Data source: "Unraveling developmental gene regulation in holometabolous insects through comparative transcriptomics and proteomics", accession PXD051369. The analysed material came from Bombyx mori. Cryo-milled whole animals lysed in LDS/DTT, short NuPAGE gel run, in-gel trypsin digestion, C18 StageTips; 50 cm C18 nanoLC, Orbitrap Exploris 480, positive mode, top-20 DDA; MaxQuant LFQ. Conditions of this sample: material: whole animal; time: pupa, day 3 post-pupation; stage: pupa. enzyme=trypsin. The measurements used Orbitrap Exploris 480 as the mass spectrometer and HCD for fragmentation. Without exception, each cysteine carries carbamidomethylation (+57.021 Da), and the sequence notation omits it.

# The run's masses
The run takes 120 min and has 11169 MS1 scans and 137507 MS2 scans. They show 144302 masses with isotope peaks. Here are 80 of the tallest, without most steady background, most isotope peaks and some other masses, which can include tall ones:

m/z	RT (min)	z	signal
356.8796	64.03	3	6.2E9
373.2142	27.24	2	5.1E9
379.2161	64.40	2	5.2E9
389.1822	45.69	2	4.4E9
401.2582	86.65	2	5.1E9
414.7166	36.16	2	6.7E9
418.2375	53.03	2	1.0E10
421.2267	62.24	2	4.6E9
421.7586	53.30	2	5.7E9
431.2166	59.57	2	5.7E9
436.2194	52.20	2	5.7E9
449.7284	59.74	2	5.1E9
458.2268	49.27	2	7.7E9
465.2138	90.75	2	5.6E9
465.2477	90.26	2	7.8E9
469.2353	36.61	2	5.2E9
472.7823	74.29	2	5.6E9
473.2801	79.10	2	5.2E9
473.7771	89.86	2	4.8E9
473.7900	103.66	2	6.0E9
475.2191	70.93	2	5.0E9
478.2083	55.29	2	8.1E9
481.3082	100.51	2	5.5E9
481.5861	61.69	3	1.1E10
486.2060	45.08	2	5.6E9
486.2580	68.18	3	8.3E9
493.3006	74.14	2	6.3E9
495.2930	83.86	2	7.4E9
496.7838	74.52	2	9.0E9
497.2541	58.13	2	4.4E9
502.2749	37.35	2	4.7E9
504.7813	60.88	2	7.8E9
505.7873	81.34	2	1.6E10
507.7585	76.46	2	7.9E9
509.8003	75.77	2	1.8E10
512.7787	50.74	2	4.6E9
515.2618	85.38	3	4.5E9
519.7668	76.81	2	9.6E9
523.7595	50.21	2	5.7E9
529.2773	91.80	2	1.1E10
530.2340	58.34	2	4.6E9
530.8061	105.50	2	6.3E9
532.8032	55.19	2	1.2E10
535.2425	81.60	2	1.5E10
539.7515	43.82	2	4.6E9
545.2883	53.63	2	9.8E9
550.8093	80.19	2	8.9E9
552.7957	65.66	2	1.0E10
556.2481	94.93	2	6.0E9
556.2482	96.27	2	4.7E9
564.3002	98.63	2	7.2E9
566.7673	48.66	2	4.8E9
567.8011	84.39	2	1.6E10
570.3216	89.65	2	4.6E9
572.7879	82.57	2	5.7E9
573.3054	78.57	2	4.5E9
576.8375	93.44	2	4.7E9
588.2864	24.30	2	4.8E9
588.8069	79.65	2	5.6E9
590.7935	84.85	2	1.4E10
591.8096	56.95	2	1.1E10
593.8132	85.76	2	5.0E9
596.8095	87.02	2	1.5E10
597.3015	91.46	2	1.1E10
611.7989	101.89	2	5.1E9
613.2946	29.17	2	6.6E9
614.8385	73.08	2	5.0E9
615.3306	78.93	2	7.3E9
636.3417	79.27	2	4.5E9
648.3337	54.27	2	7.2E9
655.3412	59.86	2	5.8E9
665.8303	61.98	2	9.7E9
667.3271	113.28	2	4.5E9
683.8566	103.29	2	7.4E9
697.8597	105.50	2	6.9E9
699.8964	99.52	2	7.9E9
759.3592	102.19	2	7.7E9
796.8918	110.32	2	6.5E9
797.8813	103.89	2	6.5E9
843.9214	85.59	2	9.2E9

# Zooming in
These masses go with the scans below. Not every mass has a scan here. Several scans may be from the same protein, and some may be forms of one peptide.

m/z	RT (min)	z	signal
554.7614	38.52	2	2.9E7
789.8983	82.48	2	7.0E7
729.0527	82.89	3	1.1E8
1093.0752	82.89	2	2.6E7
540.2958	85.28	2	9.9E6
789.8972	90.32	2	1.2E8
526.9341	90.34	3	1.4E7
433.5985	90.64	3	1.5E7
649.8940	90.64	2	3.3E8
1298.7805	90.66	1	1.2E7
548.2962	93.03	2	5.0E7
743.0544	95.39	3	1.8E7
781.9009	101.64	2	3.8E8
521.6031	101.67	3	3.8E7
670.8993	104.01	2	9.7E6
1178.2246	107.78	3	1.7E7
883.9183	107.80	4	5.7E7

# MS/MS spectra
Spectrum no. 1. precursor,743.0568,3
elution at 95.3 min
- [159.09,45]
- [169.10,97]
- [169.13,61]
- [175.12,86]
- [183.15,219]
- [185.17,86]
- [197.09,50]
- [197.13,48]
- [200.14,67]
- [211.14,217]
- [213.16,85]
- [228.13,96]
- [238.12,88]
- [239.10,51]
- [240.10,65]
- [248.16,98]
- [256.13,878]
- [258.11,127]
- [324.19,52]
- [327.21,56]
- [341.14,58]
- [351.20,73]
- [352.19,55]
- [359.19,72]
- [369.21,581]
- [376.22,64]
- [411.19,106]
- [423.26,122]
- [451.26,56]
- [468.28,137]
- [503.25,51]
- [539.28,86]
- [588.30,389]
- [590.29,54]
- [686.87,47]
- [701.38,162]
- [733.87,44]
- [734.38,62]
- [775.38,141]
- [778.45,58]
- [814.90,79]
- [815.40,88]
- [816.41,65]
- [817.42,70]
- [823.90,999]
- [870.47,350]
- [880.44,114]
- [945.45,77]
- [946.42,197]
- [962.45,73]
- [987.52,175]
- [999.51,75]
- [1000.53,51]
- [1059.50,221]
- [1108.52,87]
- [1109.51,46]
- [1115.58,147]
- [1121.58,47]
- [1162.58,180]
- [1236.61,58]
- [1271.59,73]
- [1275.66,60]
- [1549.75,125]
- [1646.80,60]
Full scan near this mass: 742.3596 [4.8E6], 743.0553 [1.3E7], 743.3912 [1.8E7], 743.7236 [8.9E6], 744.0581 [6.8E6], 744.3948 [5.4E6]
Peak annotations: int. LP-CO at 183.15, int. LV-CO at 185.17, int. LP at 211.14, int. LV at 213.16, a2 at 228.13, b2-H2O at 238.12, b2-NH3 at 239.10, y2 at 248.16, b2 at 256.13, int. NLV at 327.21, int. PDQ at 341.14, b3-H2O at 351.20, b3-NH3 at 352.19, y3-NH3 at 359.19, b3 at 369.21, y3 at 376.22, int. PPTD at 411.19, b4-NH3 at 451.26, b4 at 468.28, int. PPTDK at 539.28, y5 at 588.30, y6 at 701.38, y13++ at 775.38, y14-H2O++ at 814.90, y14-NH3++ at 815.40, y7 at 816.41, y14++ at 823.90, y15++ at 880.44, y8 at 945.45, y9 at 1108.52, y10 at 1236.61, y13 at 1549.75, y14 at 1646.80
Top hit: [Acetyl]-VNLVLPPTDKYEDIPDQTK
Estimated confidence: moderate
Could also be: none found

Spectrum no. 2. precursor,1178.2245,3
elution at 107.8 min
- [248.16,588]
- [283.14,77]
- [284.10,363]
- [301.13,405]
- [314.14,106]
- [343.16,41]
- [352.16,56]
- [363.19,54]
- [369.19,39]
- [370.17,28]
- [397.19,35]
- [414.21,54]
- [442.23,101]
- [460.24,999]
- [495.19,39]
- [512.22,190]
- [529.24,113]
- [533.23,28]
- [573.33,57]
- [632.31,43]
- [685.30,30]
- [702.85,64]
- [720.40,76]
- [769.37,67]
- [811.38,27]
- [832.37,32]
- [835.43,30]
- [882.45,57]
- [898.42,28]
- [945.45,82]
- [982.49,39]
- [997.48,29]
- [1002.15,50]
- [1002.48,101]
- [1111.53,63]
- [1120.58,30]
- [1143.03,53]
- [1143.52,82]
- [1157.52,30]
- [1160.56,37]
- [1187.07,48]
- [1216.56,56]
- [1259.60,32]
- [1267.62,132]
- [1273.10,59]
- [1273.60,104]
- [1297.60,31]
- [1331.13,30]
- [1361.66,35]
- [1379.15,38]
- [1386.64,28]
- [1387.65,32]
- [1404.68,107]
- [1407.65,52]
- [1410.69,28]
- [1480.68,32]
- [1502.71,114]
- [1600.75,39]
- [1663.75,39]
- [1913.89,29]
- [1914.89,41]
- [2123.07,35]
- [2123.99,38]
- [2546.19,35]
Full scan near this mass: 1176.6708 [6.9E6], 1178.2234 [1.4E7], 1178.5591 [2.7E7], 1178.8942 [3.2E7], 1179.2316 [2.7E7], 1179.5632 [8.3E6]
Peak annotations: y2 at 248.16, int. PNA at 283.14, b2-NH3 at 284.10, b2 at 301.13, int. PDT at 314.14, int. NLD at 343.16, y3 at 363.19, int. PNAS at 370.17, b3-NH3 at 397.19, b3 at 414.21, y4-H2O at 442.23, y4 at 460.24, b4-NH3 at 512.22, b4 at 529.24, int. PNASY at 533.23, y5 at 573.33, int. PNASYV at 632.31, y12++ at 702.85, y6 at 720.40, b7 at 811.38, y7 at 835.43, b8 at 898.42, y8 at 982.49, y9 at 1111.53, b10-NH3 at 1143.52, y20++ at 1187.07, y11 at 1267.62, b11 at 1297.60, y23++ at 1361.66, y12-NH3 at 1387.65, y12 at 1404.68, b12 at 1410.69, b25++ at 1480.68, y26++ at 1502.71
Top hit: WNLDPNASYVHICTNETIHGVEFDFIPDTK
Estimated confidence: very high
Could also be: none found

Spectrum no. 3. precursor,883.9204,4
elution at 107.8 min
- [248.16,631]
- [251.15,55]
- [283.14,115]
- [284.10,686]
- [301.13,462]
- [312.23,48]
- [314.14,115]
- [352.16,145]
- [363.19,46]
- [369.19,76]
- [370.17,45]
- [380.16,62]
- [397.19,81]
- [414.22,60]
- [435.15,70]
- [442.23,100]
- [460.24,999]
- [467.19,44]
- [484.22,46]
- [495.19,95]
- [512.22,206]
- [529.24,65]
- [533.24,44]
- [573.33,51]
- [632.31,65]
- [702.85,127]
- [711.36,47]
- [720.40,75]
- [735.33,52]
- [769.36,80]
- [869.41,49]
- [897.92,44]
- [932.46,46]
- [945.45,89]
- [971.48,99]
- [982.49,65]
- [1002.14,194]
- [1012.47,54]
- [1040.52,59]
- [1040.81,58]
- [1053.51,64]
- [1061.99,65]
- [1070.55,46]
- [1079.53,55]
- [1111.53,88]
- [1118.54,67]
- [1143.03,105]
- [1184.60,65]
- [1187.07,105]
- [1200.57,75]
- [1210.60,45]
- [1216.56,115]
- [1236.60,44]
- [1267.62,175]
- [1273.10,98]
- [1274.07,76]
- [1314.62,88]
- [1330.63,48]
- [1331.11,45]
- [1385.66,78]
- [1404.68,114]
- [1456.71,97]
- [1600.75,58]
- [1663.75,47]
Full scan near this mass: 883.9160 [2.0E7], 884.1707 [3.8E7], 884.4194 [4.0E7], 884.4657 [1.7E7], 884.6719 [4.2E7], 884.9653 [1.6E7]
Same neutral mass as scan 2, in a different charge state and at about the same time. Recurring here: that scan's y5, y6, y8, y9, y11, y12, y12++ and y20++.
Peak annotations: y2 at 248.16, int. HI at 251.15, int. PNA at 283.14, b2-NH3 at 284.10, b2 at 301.13, int. PDT at 314.14, y3 at 363.19, int. PNAS at 370.17, b3-NH3 at 397.19, b3 at 414.22, y4-H2O at 442.23, y4 at 460.24, b4-NH3 at 512.22, b4 at 529.24, int. PNASY at 533.24, y5 at 573.33, int. PNASYV at 632.31, y12++ at 702.85, y6 at 720.40, y8 at 982.49, y26+++ at 1002.14, y18++ at 1061.99, y9 at 1111.53, y19++ at 1118.54, y20++ at 1187.07, y10 at 1210.60, y21++ at 1236.60, y11 at 1267.62, y12 at 1404.68
Top hit: WNLDPNASYVHICTNETIHGVEFDFIPDTK
Estimated confidence: very high
Could also be: none found
Looks chimeric with: VLVAANFDEVVFDTTK, 2+, precursor 884.46. Ions: b3 at 312.23, y9 at 1053.51, y11 at 1314.62, y12 at 1385.66, y13 at 1456.71

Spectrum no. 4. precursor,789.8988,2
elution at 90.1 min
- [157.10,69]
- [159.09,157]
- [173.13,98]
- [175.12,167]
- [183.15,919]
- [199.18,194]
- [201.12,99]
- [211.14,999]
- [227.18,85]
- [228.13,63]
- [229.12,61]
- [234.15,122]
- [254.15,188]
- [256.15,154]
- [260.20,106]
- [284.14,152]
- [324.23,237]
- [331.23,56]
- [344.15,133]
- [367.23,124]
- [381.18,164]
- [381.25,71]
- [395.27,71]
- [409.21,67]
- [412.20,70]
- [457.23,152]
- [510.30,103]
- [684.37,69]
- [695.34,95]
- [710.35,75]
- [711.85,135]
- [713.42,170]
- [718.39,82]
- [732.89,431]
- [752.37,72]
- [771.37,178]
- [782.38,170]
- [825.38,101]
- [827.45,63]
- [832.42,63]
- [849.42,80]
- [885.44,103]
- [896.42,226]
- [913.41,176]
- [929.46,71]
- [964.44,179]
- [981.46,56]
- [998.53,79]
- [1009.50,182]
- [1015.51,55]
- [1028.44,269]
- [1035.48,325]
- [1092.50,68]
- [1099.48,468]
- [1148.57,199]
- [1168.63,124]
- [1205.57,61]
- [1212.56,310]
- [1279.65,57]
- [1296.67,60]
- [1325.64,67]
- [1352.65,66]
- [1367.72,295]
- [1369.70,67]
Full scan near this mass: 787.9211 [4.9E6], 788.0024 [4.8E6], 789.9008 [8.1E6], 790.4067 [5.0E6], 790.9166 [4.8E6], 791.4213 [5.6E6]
Peak annotations: b2 at 157.10, y2 at 234.15, b3 at 254.15, int. PLI at 324.23, b4 at 367.23, y3 at 381.18, y6 at 695.34, y13++ at 711.85, y14-H2O++ at 752.37, y7 at 782.38, y8 at 913.41, y9-CH4SO at 964.44, y9 at 1028.44, y10-CH4SO at 1035.48, y10 at 1099.48, y11-CH4SO at 1148.57, y11 at 1212.56, y12 at 1325.64
Top hit: GVPLIADMSSNIM[Oxidation]SK
Estimated confidence: very high
Could also be: none found

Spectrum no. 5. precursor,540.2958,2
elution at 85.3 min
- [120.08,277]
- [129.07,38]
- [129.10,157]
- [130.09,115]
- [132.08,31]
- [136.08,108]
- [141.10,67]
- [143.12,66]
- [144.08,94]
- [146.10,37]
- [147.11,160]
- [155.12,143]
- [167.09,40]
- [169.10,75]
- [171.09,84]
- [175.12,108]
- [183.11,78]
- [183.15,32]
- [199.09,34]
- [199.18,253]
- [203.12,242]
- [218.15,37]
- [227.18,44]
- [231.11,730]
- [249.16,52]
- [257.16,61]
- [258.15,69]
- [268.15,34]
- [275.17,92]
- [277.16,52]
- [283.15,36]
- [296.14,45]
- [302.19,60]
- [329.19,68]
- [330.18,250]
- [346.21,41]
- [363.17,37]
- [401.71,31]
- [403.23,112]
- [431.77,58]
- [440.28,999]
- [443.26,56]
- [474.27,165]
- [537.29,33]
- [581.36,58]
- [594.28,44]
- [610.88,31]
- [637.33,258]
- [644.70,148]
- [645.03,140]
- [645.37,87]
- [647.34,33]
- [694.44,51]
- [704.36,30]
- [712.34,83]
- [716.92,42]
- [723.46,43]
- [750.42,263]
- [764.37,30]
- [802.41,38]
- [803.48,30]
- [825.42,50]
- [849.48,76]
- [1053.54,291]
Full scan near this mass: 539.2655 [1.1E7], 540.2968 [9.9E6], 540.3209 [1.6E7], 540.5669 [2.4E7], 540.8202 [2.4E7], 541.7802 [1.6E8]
Peak annotations: imm F at 120.08, int. AG at 129.07, y1-H2O at 129.10, y1-NH3 at 130.09, imm Y at 136.08, a1 at 146.10, y1 at 147.11, a2 at 203.12, b2 at 231.11, y2-H2O at 257.16, y2-NH3 at 258.15, y2 at 275.17, a3 at 302.19, b3 at 330.18, y3 at 346.21, int. YAGA at 363.17, y4 at 403.23, b4 at 443.26, y5 at 474.27, y6 at 637.33, y7 at 750.42, y8 at 849.48
Top hit: [Delta:H(2)C(2)]-FGVIYAGAQK
Estimated confidence: high
Could also be: none found

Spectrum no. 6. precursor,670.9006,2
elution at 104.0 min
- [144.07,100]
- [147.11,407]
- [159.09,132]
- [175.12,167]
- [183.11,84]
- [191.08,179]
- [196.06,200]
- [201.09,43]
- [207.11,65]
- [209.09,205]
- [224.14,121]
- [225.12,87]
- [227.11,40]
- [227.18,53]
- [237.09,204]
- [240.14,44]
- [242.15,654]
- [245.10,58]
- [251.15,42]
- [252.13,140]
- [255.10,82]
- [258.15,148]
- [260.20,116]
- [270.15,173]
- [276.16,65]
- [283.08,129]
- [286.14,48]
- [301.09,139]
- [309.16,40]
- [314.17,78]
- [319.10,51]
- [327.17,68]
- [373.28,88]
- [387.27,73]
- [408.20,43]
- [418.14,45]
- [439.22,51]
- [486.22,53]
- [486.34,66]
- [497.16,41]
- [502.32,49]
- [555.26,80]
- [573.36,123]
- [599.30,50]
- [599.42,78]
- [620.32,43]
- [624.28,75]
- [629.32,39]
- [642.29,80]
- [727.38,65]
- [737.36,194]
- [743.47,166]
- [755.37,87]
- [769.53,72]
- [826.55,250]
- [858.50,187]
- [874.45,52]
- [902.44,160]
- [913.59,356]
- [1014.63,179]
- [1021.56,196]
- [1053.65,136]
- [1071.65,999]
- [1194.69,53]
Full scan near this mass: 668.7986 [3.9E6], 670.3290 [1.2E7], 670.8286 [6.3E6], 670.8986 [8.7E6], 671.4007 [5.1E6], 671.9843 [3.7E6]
Peak annotations: y1 at 175.12, a2 at 242.15, b2-H2O at 252.13, b2 at 270.15, b3-H2O at 309.16, b3 at 327.17, y3 at 387.27, y4 at 486.34, y7 at 769.53, y8 at 826.55, y9 at 913.59, y10 at 1014.63, y11-H2O at 1053.65, y11 at 1071.65
Top hit: [Acetyl]-NIGTSGVALVIVR
Estimated confidence: low
Could also be: none found

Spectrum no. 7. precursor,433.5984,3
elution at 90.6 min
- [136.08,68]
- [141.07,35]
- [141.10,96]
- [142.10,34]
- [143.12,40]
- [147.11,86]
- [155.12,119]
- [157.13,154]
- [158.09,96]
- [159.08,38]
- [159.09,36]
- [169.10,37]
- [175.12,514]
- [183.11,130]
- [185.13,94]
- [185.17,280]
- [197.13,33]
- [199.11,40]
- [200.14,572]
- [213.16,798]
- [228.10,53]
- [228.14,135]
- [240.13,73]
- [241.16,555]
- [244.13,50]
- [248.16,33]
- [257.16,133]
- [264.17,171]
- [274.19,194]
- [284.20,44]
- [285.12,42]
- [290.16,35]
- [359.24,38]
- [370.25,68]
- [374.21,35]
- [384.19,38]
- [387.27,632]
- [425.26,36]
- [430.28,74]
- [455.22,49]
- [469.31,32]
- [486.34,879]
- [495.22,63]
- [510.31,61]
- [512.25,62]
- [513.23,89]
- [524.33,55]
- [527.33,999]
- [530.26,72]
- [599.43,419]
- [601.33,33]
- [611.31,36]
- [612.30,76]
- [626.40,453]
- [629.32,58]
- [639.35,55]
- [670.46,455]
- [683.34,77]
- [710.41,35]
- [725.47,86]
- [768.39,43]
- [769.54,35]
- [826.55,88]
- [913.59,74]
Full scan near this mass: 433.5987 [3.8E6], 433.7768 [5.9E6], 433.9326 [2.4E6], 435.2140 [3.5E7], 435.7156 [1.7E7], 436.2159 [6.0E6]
Peak annotations: int. GT-H2O at 141.07, int. AL-CO at 157.13, y1-NH3 at 158.09, int. GT at 159.08, y1 at 175.12, int. AL at 185.13, int. LV-CO at 185.17, a2 at 200.14, int. LV at 213.16, b2 at 228.14, int. SGV at 244.13, a3 at 257.16, y2 at 274.19, int. VAL at 284.20, y3-NH3 at 370.25, y3 at 387.27, b5-H2O at 455.22, y4-NH3 at 469.31, y4 at 486.34, b6-H2O at 512.25, b6-NH3 at 513.23, y11-H2O++ at 527.33, b6 at 530.26, y5 at 599.43, a7 at 601.33, b7-H2O at 611.31, b7-NH3 at 612.30, b7 at 629.32, y6 at 670.46, b8-NH3 at 683.34, y7 at 769.54, y8 at 826.55, y9 at 913.59
Top hit: NIGTSGVALVIVR
Estimated confidence: very high
Could also be: none found

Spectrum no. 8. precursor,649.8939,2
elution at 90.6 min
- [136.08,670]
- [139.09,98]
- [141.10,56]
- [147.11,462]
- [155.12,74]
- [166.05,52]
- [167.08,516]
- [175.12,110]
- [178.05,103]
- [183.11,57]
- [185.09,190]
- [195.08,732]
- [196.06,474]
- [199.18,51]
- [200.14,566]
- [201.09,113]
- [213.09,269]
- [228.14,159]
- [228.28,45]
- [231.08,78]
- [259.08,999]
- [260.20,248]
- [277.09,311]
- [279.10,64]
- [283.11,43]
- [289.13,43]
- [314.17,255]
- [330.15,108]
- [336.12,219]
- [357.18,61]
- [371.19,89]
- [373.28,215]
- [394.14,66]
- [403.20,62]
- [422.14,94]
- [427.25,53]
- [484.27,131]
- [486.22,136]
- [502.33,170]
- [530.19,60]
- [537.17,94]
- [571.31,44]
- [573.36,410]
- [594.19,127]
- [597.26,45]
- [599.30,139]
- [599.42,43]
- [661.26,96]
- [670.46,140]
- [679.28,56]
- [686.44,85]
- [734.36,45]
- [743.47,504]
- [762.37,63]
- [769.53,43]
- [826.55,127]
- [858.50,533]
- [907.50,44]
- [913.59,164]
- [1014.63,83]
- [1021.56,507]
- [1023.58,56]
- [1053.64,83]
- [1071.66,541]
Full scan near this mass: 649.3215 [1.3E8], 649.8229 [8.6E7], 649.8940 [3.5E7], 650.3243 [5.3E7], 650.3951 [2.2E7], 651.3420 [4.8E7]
The same neutral mass as scan 7, at another charge and at about the same time. Shared peaks include scan 7's b2, y1, y5, y6, y7, y8 and y9.
Peak annotations: y1 at 175.12, a2 at 200.14, b2 at 228.14, y5 at 599.42, y6 at 670.46, y7 at 769.53, y8 at 826.55, y9 at 913.59, y10 at 1014.63, y11-H2O at 1053.64, y11 at 1071.66
Top hit: NIGTSGVALVIVR
Estimated confidence: very high
Could also be: none found

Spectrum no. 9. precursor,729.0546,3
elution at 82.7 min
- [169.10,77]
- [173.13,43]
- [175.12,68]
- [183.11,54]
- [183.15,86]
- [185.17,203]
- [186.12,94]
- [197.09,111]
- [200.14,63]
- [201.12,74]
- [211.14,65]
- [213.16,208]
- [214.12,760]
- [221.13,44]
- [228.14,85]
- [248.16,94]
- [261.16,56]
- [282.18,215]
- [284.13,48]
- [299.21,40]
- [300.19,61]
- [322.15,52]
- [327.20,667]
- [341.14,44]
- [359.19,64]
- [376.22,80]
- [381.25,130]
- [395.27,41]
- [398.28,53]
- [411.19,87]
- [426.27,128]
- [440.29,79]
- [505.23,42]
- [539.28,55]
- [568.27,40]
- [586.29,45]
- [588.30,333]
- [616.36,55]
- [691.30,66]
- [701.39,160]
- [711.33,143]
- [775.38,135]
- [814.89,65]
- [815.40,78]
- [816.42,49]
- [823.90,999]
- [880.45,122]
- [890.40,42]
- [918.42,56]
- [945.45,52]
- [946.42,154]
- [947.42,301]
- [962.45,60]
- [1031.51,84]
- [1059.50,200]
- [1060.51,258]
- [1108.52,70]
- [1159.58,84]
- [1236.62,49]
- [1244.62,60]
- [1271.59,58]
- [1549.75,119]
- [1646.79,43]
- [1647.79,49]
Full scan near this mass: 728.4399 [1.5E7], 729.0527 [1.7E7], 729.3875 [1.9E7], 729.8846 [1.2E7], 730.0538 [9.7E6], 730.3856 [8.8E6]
Peak annotations: int. LP-CO at 183.15, int. LV-CO at 185.17, a2 at 186.12, b2-NH3 at 197.09, int. NL-CO at 200.14, int. LP at 211.14, int. LV at 213.16, b2 at 214.12, int. NL at 228.14, y2 at 248.16, a3 at 299.21, b3 at 327.20, int. PDQ at 341.14, y3-NH3 at 359.19, y3 at 376.22, a4 at 398.28, int. PPTD at 411.19, b4 at 426.27, int. NLVL at 440.29, y5 at 588.30, y6 at 701.39, y13++ at 775.38, y14-H2O++ at 814.89, y14-NH3++ at 815.40, y7 at 816.42, y14++ at 823.90, y15++ at 880.45, y8 at 945.45, y9 at 1108.52, y10 at 1236.62, y13 at 1549.75, y14 at 1646.79, y14 iso1 at 1647.79
Top hit: VNLVLPPTDKYEDIPDQTK
Estimated confidence: very high
Could also be: none found
Looks chimeric with: VTVVLGAQWGDEGK, 2+, precursor 729.89. Ions: b2 at 201.12, b3 at 300.19, y5 at 505.23, y6 at 691.30, y8 at 890.40, y9 at 947.42, y10 at 1060.51, y11 at 1159.58

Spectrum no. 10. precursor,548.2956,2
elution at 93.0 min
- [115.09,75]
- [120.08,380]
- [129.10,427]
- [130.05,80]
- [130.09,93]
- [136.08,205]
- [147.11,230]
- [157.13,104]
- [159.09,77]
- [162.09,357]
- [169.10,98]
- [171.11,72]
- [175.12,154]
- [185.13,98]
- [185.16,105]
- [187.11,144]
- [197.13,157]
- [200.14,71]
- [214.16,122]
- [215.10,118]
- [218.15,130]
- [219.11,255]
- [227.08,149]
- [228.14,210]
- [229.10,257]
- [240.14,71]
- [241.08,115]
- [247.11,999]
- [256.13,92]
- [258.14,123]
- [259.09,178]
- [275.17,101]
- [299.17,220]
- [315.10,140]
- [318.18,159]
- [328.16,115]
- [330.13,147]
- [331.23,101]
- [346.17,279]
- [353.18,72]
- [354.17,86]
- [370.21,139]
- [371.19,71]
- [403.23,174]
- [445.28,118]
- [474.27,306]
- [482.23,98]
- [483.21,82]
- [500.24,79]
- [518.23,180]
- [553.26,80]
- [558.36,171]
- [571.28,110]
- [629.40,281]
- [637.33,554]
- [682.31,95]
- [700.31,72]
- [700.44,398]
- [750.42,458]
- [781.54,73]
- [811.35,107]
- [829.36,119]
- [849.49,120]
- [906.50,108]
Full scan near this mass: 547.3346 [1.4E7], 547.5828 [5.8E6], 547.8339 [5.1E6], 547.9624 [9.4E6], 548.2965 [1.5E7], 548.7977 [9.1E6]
Compared with scan 5, the neutral mass is about 16.00 Da heavier. The peaks in common include scan 5's y1, y2, y4, y5, y6, y7 and y8. Shifted by that mass: that scan's b2 to 247.11, b3 to 346.17.
Peak annotations: imm F at 120.08, y1-H2O at 129.10, y1-NH3 at 130.09, imm Y at 136.08, y1 at 147.11, a1 at 162.09, a2 at 219.11, b2-H2O at 229.10, b2 at 247.11, y2-NH3 at 258.14, y2 at 275.17, a3 at 318.18, b3-H2O at 328.16, b3 at 346.17, y4 at 403.23, y5 at 474.27, y6 at 637.33, y7 at 750.42, y8 at 849.49, y9 at 906.50
Top hit: [Acetyl]-FGVIYAGAQK
Estimated confidence: high
Could also be: none found

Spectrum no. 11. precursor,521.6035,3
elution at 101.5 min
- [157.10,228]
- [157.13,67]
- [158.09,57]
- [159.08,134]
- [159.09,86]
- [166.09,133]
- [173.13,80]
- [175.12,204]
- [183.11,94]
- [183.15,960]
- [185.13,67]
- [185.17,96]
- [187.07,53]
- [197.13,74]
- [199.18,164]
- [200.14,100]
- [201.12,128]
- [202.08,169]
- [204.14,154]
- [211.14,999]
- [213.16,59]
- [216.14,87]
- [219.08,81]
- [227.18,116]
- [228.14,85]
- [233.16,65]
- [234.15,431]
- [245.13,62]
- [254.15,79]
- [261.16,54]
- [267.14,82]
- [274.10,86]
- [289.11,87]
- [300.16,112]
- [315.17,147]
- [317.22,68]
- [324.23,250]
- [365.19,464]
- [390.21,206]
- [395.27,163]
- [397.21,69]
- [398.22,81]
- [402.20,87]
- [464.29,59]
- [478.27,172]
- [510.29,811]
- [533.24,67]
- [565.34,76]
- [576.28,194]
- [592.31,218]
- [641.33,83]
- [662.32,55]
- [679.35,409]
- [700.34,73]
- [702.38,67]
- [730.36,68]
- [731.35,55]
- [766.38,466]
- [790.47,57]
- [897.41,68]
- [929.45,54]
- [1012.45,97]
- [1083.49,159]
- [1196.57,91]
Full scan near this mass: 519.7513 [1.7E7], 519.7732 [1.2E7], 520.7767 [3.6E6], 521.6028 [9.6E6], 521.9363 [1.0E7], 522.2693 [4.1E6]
Against scan 4, this peptide measures about 15.99 Da lighter. The peaks in common include that scan's b2, b3 and y2. Shifted by that mass: scan 4's y3 to 365.19, y6 to 679.35, y7 to 766.38, y8 to 897.41, y9 to 1012.45.
Peak annotations: b2 at 157.10, y2-H2O at 216.14, y2 at 234.15, b3 at 254.15, int. SSN at 289.11, int. IAD at 300.16, int. SNI at 315.17, int. PLI at 324.23, y3 at 365.19, int. PLIA at 395.27, int. SSNI at 402.20, y4 at 478.27, int. PLIAD at 510.29, y10-H2O++ at 533.24, y5 at 592.31, int. PLIADM at 641.33, y6-NH3 at 662.32, y6 at 679.35, y7 at 766.38, y8 at 897.41, y9 at 1012.45, y10 at 1083.49, y11 at 1196.57
Top hit: GVPLIADMSSNIMSK
Estimated confidence: very high
Could also be: none found

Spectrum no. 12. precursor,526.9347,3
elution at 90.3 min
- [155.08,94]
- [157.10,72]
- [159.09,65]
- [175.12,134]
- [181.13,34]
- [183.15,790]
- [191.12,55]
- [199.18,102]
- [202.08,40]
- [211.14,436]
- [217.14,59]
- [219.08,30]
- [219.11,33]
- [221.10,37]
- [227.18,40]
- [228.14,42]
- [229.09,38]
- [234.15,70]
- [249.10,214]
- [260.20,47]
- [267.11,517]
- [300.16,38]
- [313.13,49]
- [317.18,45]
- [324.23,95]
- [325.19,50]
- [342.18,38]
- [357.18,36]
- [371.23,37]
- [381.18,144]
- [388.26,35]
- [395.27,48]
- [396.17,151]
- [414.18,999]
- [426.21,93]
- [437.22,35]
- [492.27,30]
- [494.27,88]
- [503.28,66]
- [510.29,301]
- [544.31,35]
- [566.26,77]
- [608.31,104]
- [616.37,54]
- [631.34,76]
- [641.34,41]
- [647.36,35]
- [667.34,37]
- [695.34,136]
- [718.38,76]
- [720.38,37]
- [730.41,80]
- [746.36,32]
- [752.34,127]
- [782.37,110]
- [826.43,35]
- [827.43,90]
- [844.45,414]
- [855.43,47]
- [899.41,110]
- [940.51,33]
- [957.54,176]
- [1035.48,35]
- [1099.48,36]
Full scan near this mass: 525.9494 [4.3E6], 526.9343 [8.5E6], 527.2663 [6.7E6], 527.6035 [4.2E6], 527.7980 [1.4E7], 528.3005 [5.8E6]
Same neutral mass as scan 4, in a different charge state and at about the same time. Shared peaks include scan 4's b2, y2, y3, y6, y7 and y10.
Peak annotations: b2 at 157.10, y2 at 234.15, y3-CH4SO at 317.18, y3 at 381.18, y4 at 494.27, y5-CH4SO at 544.31, y5 at 608.31, y6-CH4SO at 631.34, y6 at 695.34, y7-CH4SO at 718.38, y7 at 782.37, y10-CH4SO at 1035.48, y10 at 1099.48
Top hit: GVPLIADMSSNIM[Oxidation]SK
Estimated confidence: high
Could also be: none found

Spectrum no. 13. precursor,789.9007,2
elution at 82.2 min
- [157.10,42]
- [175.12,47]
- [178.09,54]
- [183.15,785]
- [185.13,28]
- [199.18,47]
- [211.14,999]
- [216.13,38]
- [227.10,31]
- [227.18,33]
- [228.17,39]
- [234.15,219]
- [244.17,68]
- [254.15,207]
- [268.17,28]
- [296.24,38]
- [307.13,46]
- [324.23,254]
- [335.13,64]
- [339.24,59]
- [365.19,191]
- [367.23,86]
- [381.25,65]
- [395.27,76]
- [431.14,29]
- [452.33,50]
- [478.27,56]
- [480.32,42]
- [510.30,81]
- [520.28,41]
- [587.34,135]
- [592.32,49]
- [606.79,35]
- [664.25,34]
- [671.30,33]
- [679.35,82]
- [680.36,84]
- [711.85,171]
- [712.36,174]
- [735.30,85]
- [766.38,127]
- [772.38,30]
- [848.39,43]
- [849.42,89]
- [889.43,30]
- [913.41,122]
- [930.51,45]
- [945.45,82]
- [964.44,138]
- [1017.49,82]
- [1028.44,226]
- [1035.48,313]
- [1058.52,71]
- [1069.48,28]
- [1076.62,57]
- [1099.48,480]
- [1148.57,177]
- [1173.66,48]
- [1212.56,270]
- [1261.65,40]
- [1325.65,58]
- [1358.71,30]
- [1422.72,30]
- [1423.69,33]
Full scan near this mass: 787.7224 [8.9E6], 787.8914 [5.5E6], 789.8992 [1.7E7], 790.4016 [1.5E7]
Same precursor as scan 4, but 8 min earlier. A modification may sit on another residue here, which would move the fragments between the two sites. Recurring here: that scan's b4, y2, y8, y9, y10, y11, y12 and y13++.
Peak annotations: b2 at 157.10, y2-H2O at 216.13, y2 at 234.15, b3 at 254.15, int. PLI at 324.23, a4 at 339.24, y3 at 365.19, b4 at 367.23, int. PLIA at 395.27, y4 at 478.27, b5 at 480.32, int. PLIAD at 510.30, y5 at 592.32, y11++ at 606.79, y6 at 679.35, y13++ at 711.85, y13++ iso1 at 712.36, y7 at 766.38, y8-CH4SO at 849.42, y8 at 913.41, y9-CH4SO at 964.44, y9 at 1028.44, y10-CH4SO at 1035.48, y10 at 1099.48, y11-CH4SO at 1148.57, y11 at 1212.56, y12-CH4SO at 1261.65, y12 at 1325.65, y13-CH4SO at 1358.71
Top hit: GVPLIADM[Oxidation]SSNIMSK
Estimated confidence: very high
Could also be: none found

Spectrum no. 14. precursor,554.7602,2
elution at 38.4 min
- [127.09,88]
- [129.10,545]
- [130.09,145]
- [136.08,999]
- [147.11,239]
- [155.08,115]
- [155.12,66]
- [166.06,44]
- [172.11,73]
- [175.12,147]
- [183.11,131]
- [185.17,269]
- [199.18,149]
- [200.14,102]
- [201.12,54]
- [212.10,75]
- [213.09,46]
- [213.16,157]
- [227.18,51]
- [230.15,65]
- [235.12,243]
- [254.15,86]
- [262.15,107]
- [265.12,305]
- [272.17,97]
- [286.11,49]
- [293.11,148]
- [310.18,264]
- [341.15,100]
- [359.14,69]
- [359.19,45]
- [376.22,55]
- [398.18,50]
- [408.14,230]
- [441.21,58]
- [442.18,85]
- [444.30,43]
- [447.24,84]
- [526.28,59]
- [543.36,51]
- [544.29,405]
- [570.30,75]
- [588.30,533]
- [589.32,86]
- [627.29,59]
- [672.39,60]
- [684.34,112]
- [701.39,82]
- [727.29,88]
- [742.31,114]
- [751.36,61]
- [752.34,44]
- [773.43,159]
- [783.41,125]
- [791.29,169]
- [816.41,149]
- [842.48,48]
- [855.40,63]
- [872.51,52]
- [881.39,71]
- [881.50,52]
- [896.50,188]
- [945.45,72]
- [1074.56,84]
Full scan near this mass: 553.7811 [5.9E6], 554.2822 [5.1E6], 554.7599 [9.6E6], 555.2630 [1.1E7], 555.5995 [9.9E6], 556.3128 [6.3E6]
Compared with scan 9, this peptide measures about 1076.64 Da lighter. Shared peaks include scan 9's y3, y5, y6, y7 and y8.
Peak annotations: y1-H2O at 129.10, y1-NH3 at 130.09, imm Y at 136.08, y1 at 147.11, y2-H2O at 230.15, a2 at 265.12, b2 at 293.11, int. PDQ at 341.15, y3-NH3 at 359.19, y3 at 376.22, b3 at 408.14, y5 at 588.30, y6 at 701.39, y7 at 816.41, y8 at 945.45
Top hit: YEDIPDQTK
Estimated confidence: very high
Could also be: none found

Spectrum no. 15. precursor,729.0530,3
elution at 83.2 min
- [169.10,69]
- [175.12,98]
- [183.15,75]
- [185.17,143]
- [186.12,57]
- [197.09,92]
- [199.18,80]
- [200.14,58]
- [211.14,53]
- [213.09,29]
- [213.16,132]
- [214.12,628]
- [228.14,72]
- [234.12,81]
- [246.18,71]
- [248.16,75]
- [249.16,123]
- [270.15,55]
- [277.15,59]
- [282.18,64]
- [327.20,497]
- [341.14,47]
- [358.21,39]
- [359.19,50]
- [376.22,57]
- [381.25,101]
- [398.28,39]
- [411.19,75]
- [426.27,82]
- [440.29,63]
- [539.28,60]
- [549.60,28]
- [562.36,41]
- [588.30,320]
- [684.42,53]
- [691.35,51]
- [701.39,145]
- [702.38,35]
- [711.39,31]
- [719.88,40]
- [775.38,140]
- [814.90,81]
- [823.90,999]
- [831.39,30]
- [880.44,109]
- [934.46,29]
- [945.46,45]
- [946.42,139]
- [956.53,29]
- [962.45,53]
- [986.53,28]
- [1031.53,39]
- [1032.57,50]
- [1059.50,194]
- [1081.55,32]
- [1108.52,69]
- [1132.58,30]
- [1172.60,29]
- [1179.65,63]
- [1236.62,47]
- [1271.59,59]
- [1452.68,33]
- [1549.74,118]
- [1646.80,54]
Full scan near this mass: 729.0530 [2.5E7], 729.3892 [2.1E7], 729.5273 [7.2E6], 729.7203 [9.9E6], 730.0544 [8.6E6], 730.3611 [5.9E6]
Same precursor as scan 9. Shared peaks include that scan's y8, y9, y10, y13, y13++, y14, y14++ and y15++.
Peak annotations: int. LP-CO at 183.15, int. LV-CO at 185.17, a2 at 186.12, b2-NH3 at 197.09, int. NL-CO at 200.14, int. LP at 211.14, int. PD at 213.09, int. LV at 213.16, b2 at 214.12, int. NL at 228.14, y2 at 248.16, b3 at 327.20, y3-H2O at 358.21, y3-NH3 at 359.19, y3 at 376.22, a4 at 398.28, int. PPTD at 411.19, b4 at 426.27, int. NLVL at 440.29, y5 at 588.30, y6 at 701.39, y13++ at 775.38, y14-H2O++ at 814.90, y14++ at 823.90, y15++ at 880.44, y8 at 945.46, y17++ at 986.53, y9 at 1108.52, y10 at 1236.62, y12 at 1452.68, y13 at 1549.74, y14 at 1646.80
Top hit: VNLVLPPTDKYEDIPDQTK
Estimated confidence: very high
Could also be: none found

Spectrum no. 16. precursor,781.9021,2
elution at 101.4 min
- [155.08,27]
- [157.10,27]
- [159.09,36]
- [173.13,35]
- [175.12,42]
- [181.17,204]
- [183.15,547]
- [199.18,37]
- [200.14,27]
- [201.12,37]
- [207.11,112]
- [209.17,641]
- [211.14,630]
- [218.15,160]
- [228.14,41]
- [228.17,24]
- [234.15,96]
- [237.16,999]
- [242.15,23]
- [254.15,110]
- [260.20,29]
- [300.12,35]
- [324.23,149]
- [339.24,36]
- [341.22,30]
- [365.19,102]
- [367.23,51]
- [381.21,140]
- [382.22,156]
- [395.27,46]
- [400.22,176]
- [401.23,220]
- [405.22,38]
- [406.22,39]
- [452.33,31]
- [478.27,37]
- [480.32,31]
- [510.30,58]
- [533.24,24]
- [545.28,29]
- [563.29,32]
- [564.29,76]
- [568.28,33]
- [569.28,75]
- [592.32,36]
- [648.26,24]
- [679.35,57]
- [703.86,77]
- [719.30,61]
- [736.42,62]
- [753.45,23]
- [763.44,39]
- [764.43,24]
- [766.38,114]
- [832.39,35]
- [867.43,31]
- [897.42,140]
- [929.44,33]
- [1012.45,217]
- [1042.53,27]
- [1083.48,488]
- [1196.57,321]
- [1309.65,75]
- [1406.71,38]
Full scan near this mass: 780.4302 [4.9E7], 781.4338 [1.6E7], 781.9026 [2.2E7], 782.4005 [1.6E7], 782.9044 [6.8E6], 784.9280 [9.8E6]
Same neutral mass as scan 11, at another charge and at about the same time. The peaks in common include scan 11's y4, y5, y6, y7, y8, y9, y10 and y11.
Peak annotations: b2 at 157.10, y2 at 234.15, b3 at 254.15, int. PLI at 324.23, a4 at 339.24, y3 at 365.19, b4 at 367.23, int. PLIA at 395.27, y4 at 478.27, b5 at 480.32, int. PLIAD at 510.30, y10-H2O++ at 533.24, y5 at 592.32, y6 at 679.35, y13++ at 703.86, y7 at 766.38, y8 at 897.42, y9 at 1012.45, y10 at 1083.48, y11 at 1196.57, y12 at 1309.65, y13 at 1406.71
Top hit: GVPLIADMSSNIMSK
Estimated confidence: very high
Could also be: none found

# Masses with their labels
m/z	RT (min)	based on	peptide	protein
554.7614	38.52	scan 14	YEDIPDQTK	Phosphoserine aminotransferase (Q2F5M8)
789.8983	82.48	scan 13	GVPLIADM[Oxidation]SSNIMSK	Phosphoserine aminotransferase (Q2F5M8)
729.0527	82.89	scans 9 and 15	VNLVLPPTDKYEDIPDQTK	Phosphoserine aminotransferase (Q2F5M8)
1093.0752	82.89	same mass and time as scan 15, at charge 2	VNLVLPPTDKYEDIPDQTK	Phosphoserine aminotransferase (Q2F5M8)
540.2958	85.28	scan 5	[Delta:H(2)C(2)]-FGVIYAGAQK	Phosphoserine aminotransferase (Q2F5M8)
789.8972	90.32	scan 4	GVPLIADMSSNIM[Oxidation]SK	Phosphoserine aminotransferase (Q2F5M8)
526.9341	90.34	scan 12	GVPLIADMSSNIM[Oxidation]SK	Phosphoserine aminotransferase (Q2F5M8)
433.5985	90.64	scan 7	NIGTSGVALVIVR	Phosphoserine aminotransferase (Q2F5M8)
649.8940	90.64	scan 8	NIGTSGVALVIVR	Phosphoserine aminotransferase (Q2F5M8)
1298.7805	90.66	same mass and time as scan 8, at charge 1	NIGTSGVALVIVR	Phosphoserine aminotransferase (Q2F5M8)
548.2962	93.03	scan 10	[Acetyl]-FGVIYAGAQK	Phosphoserine aminotransferase (Q2F5M8)
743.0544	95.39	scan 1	[Acetyl]-VNLVLPPTDKYEDIPDQTK (uncertain)	Phosphoserine aminotransferase (Q2F5M8), if the peptide is right
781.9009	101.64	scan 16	GVPLIADMSSNIMSK	Phosphoserine aminotransferase (Q2F5M8)
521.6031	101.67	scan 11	GVPLIADMSSNIMSK	Phosphoserine aminotransferase (Q2F5M8)
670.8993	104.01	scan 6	[Acetyl]-NIGTSGVALVIVR (uncertain)	Phosphoserine aminotransferase (Q2F5M8), if the peptide is right
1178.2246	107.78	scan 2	WNLDPNASYVHICTNETIHGVEFDFIPDTK	Phosphoserine aminotransferase (Q2F5M8)
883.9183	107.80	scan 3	WNLDPNASYVHICTNETIHGVEFDFIPDTK	Phosphoserine aminotransferase (Q2F5M8)

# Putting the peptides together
- Scans 2, 3, 4, 5, 7, 8, 9, 10, 11, 12, 13, 14, 15 and 16: 6 peptides of Phosphoserine aminotransferase (692964, Q2F5M8). These scans cover residues 116-179 and 186-208 of its 364 residues. Scans 1 and 6 may belong here too.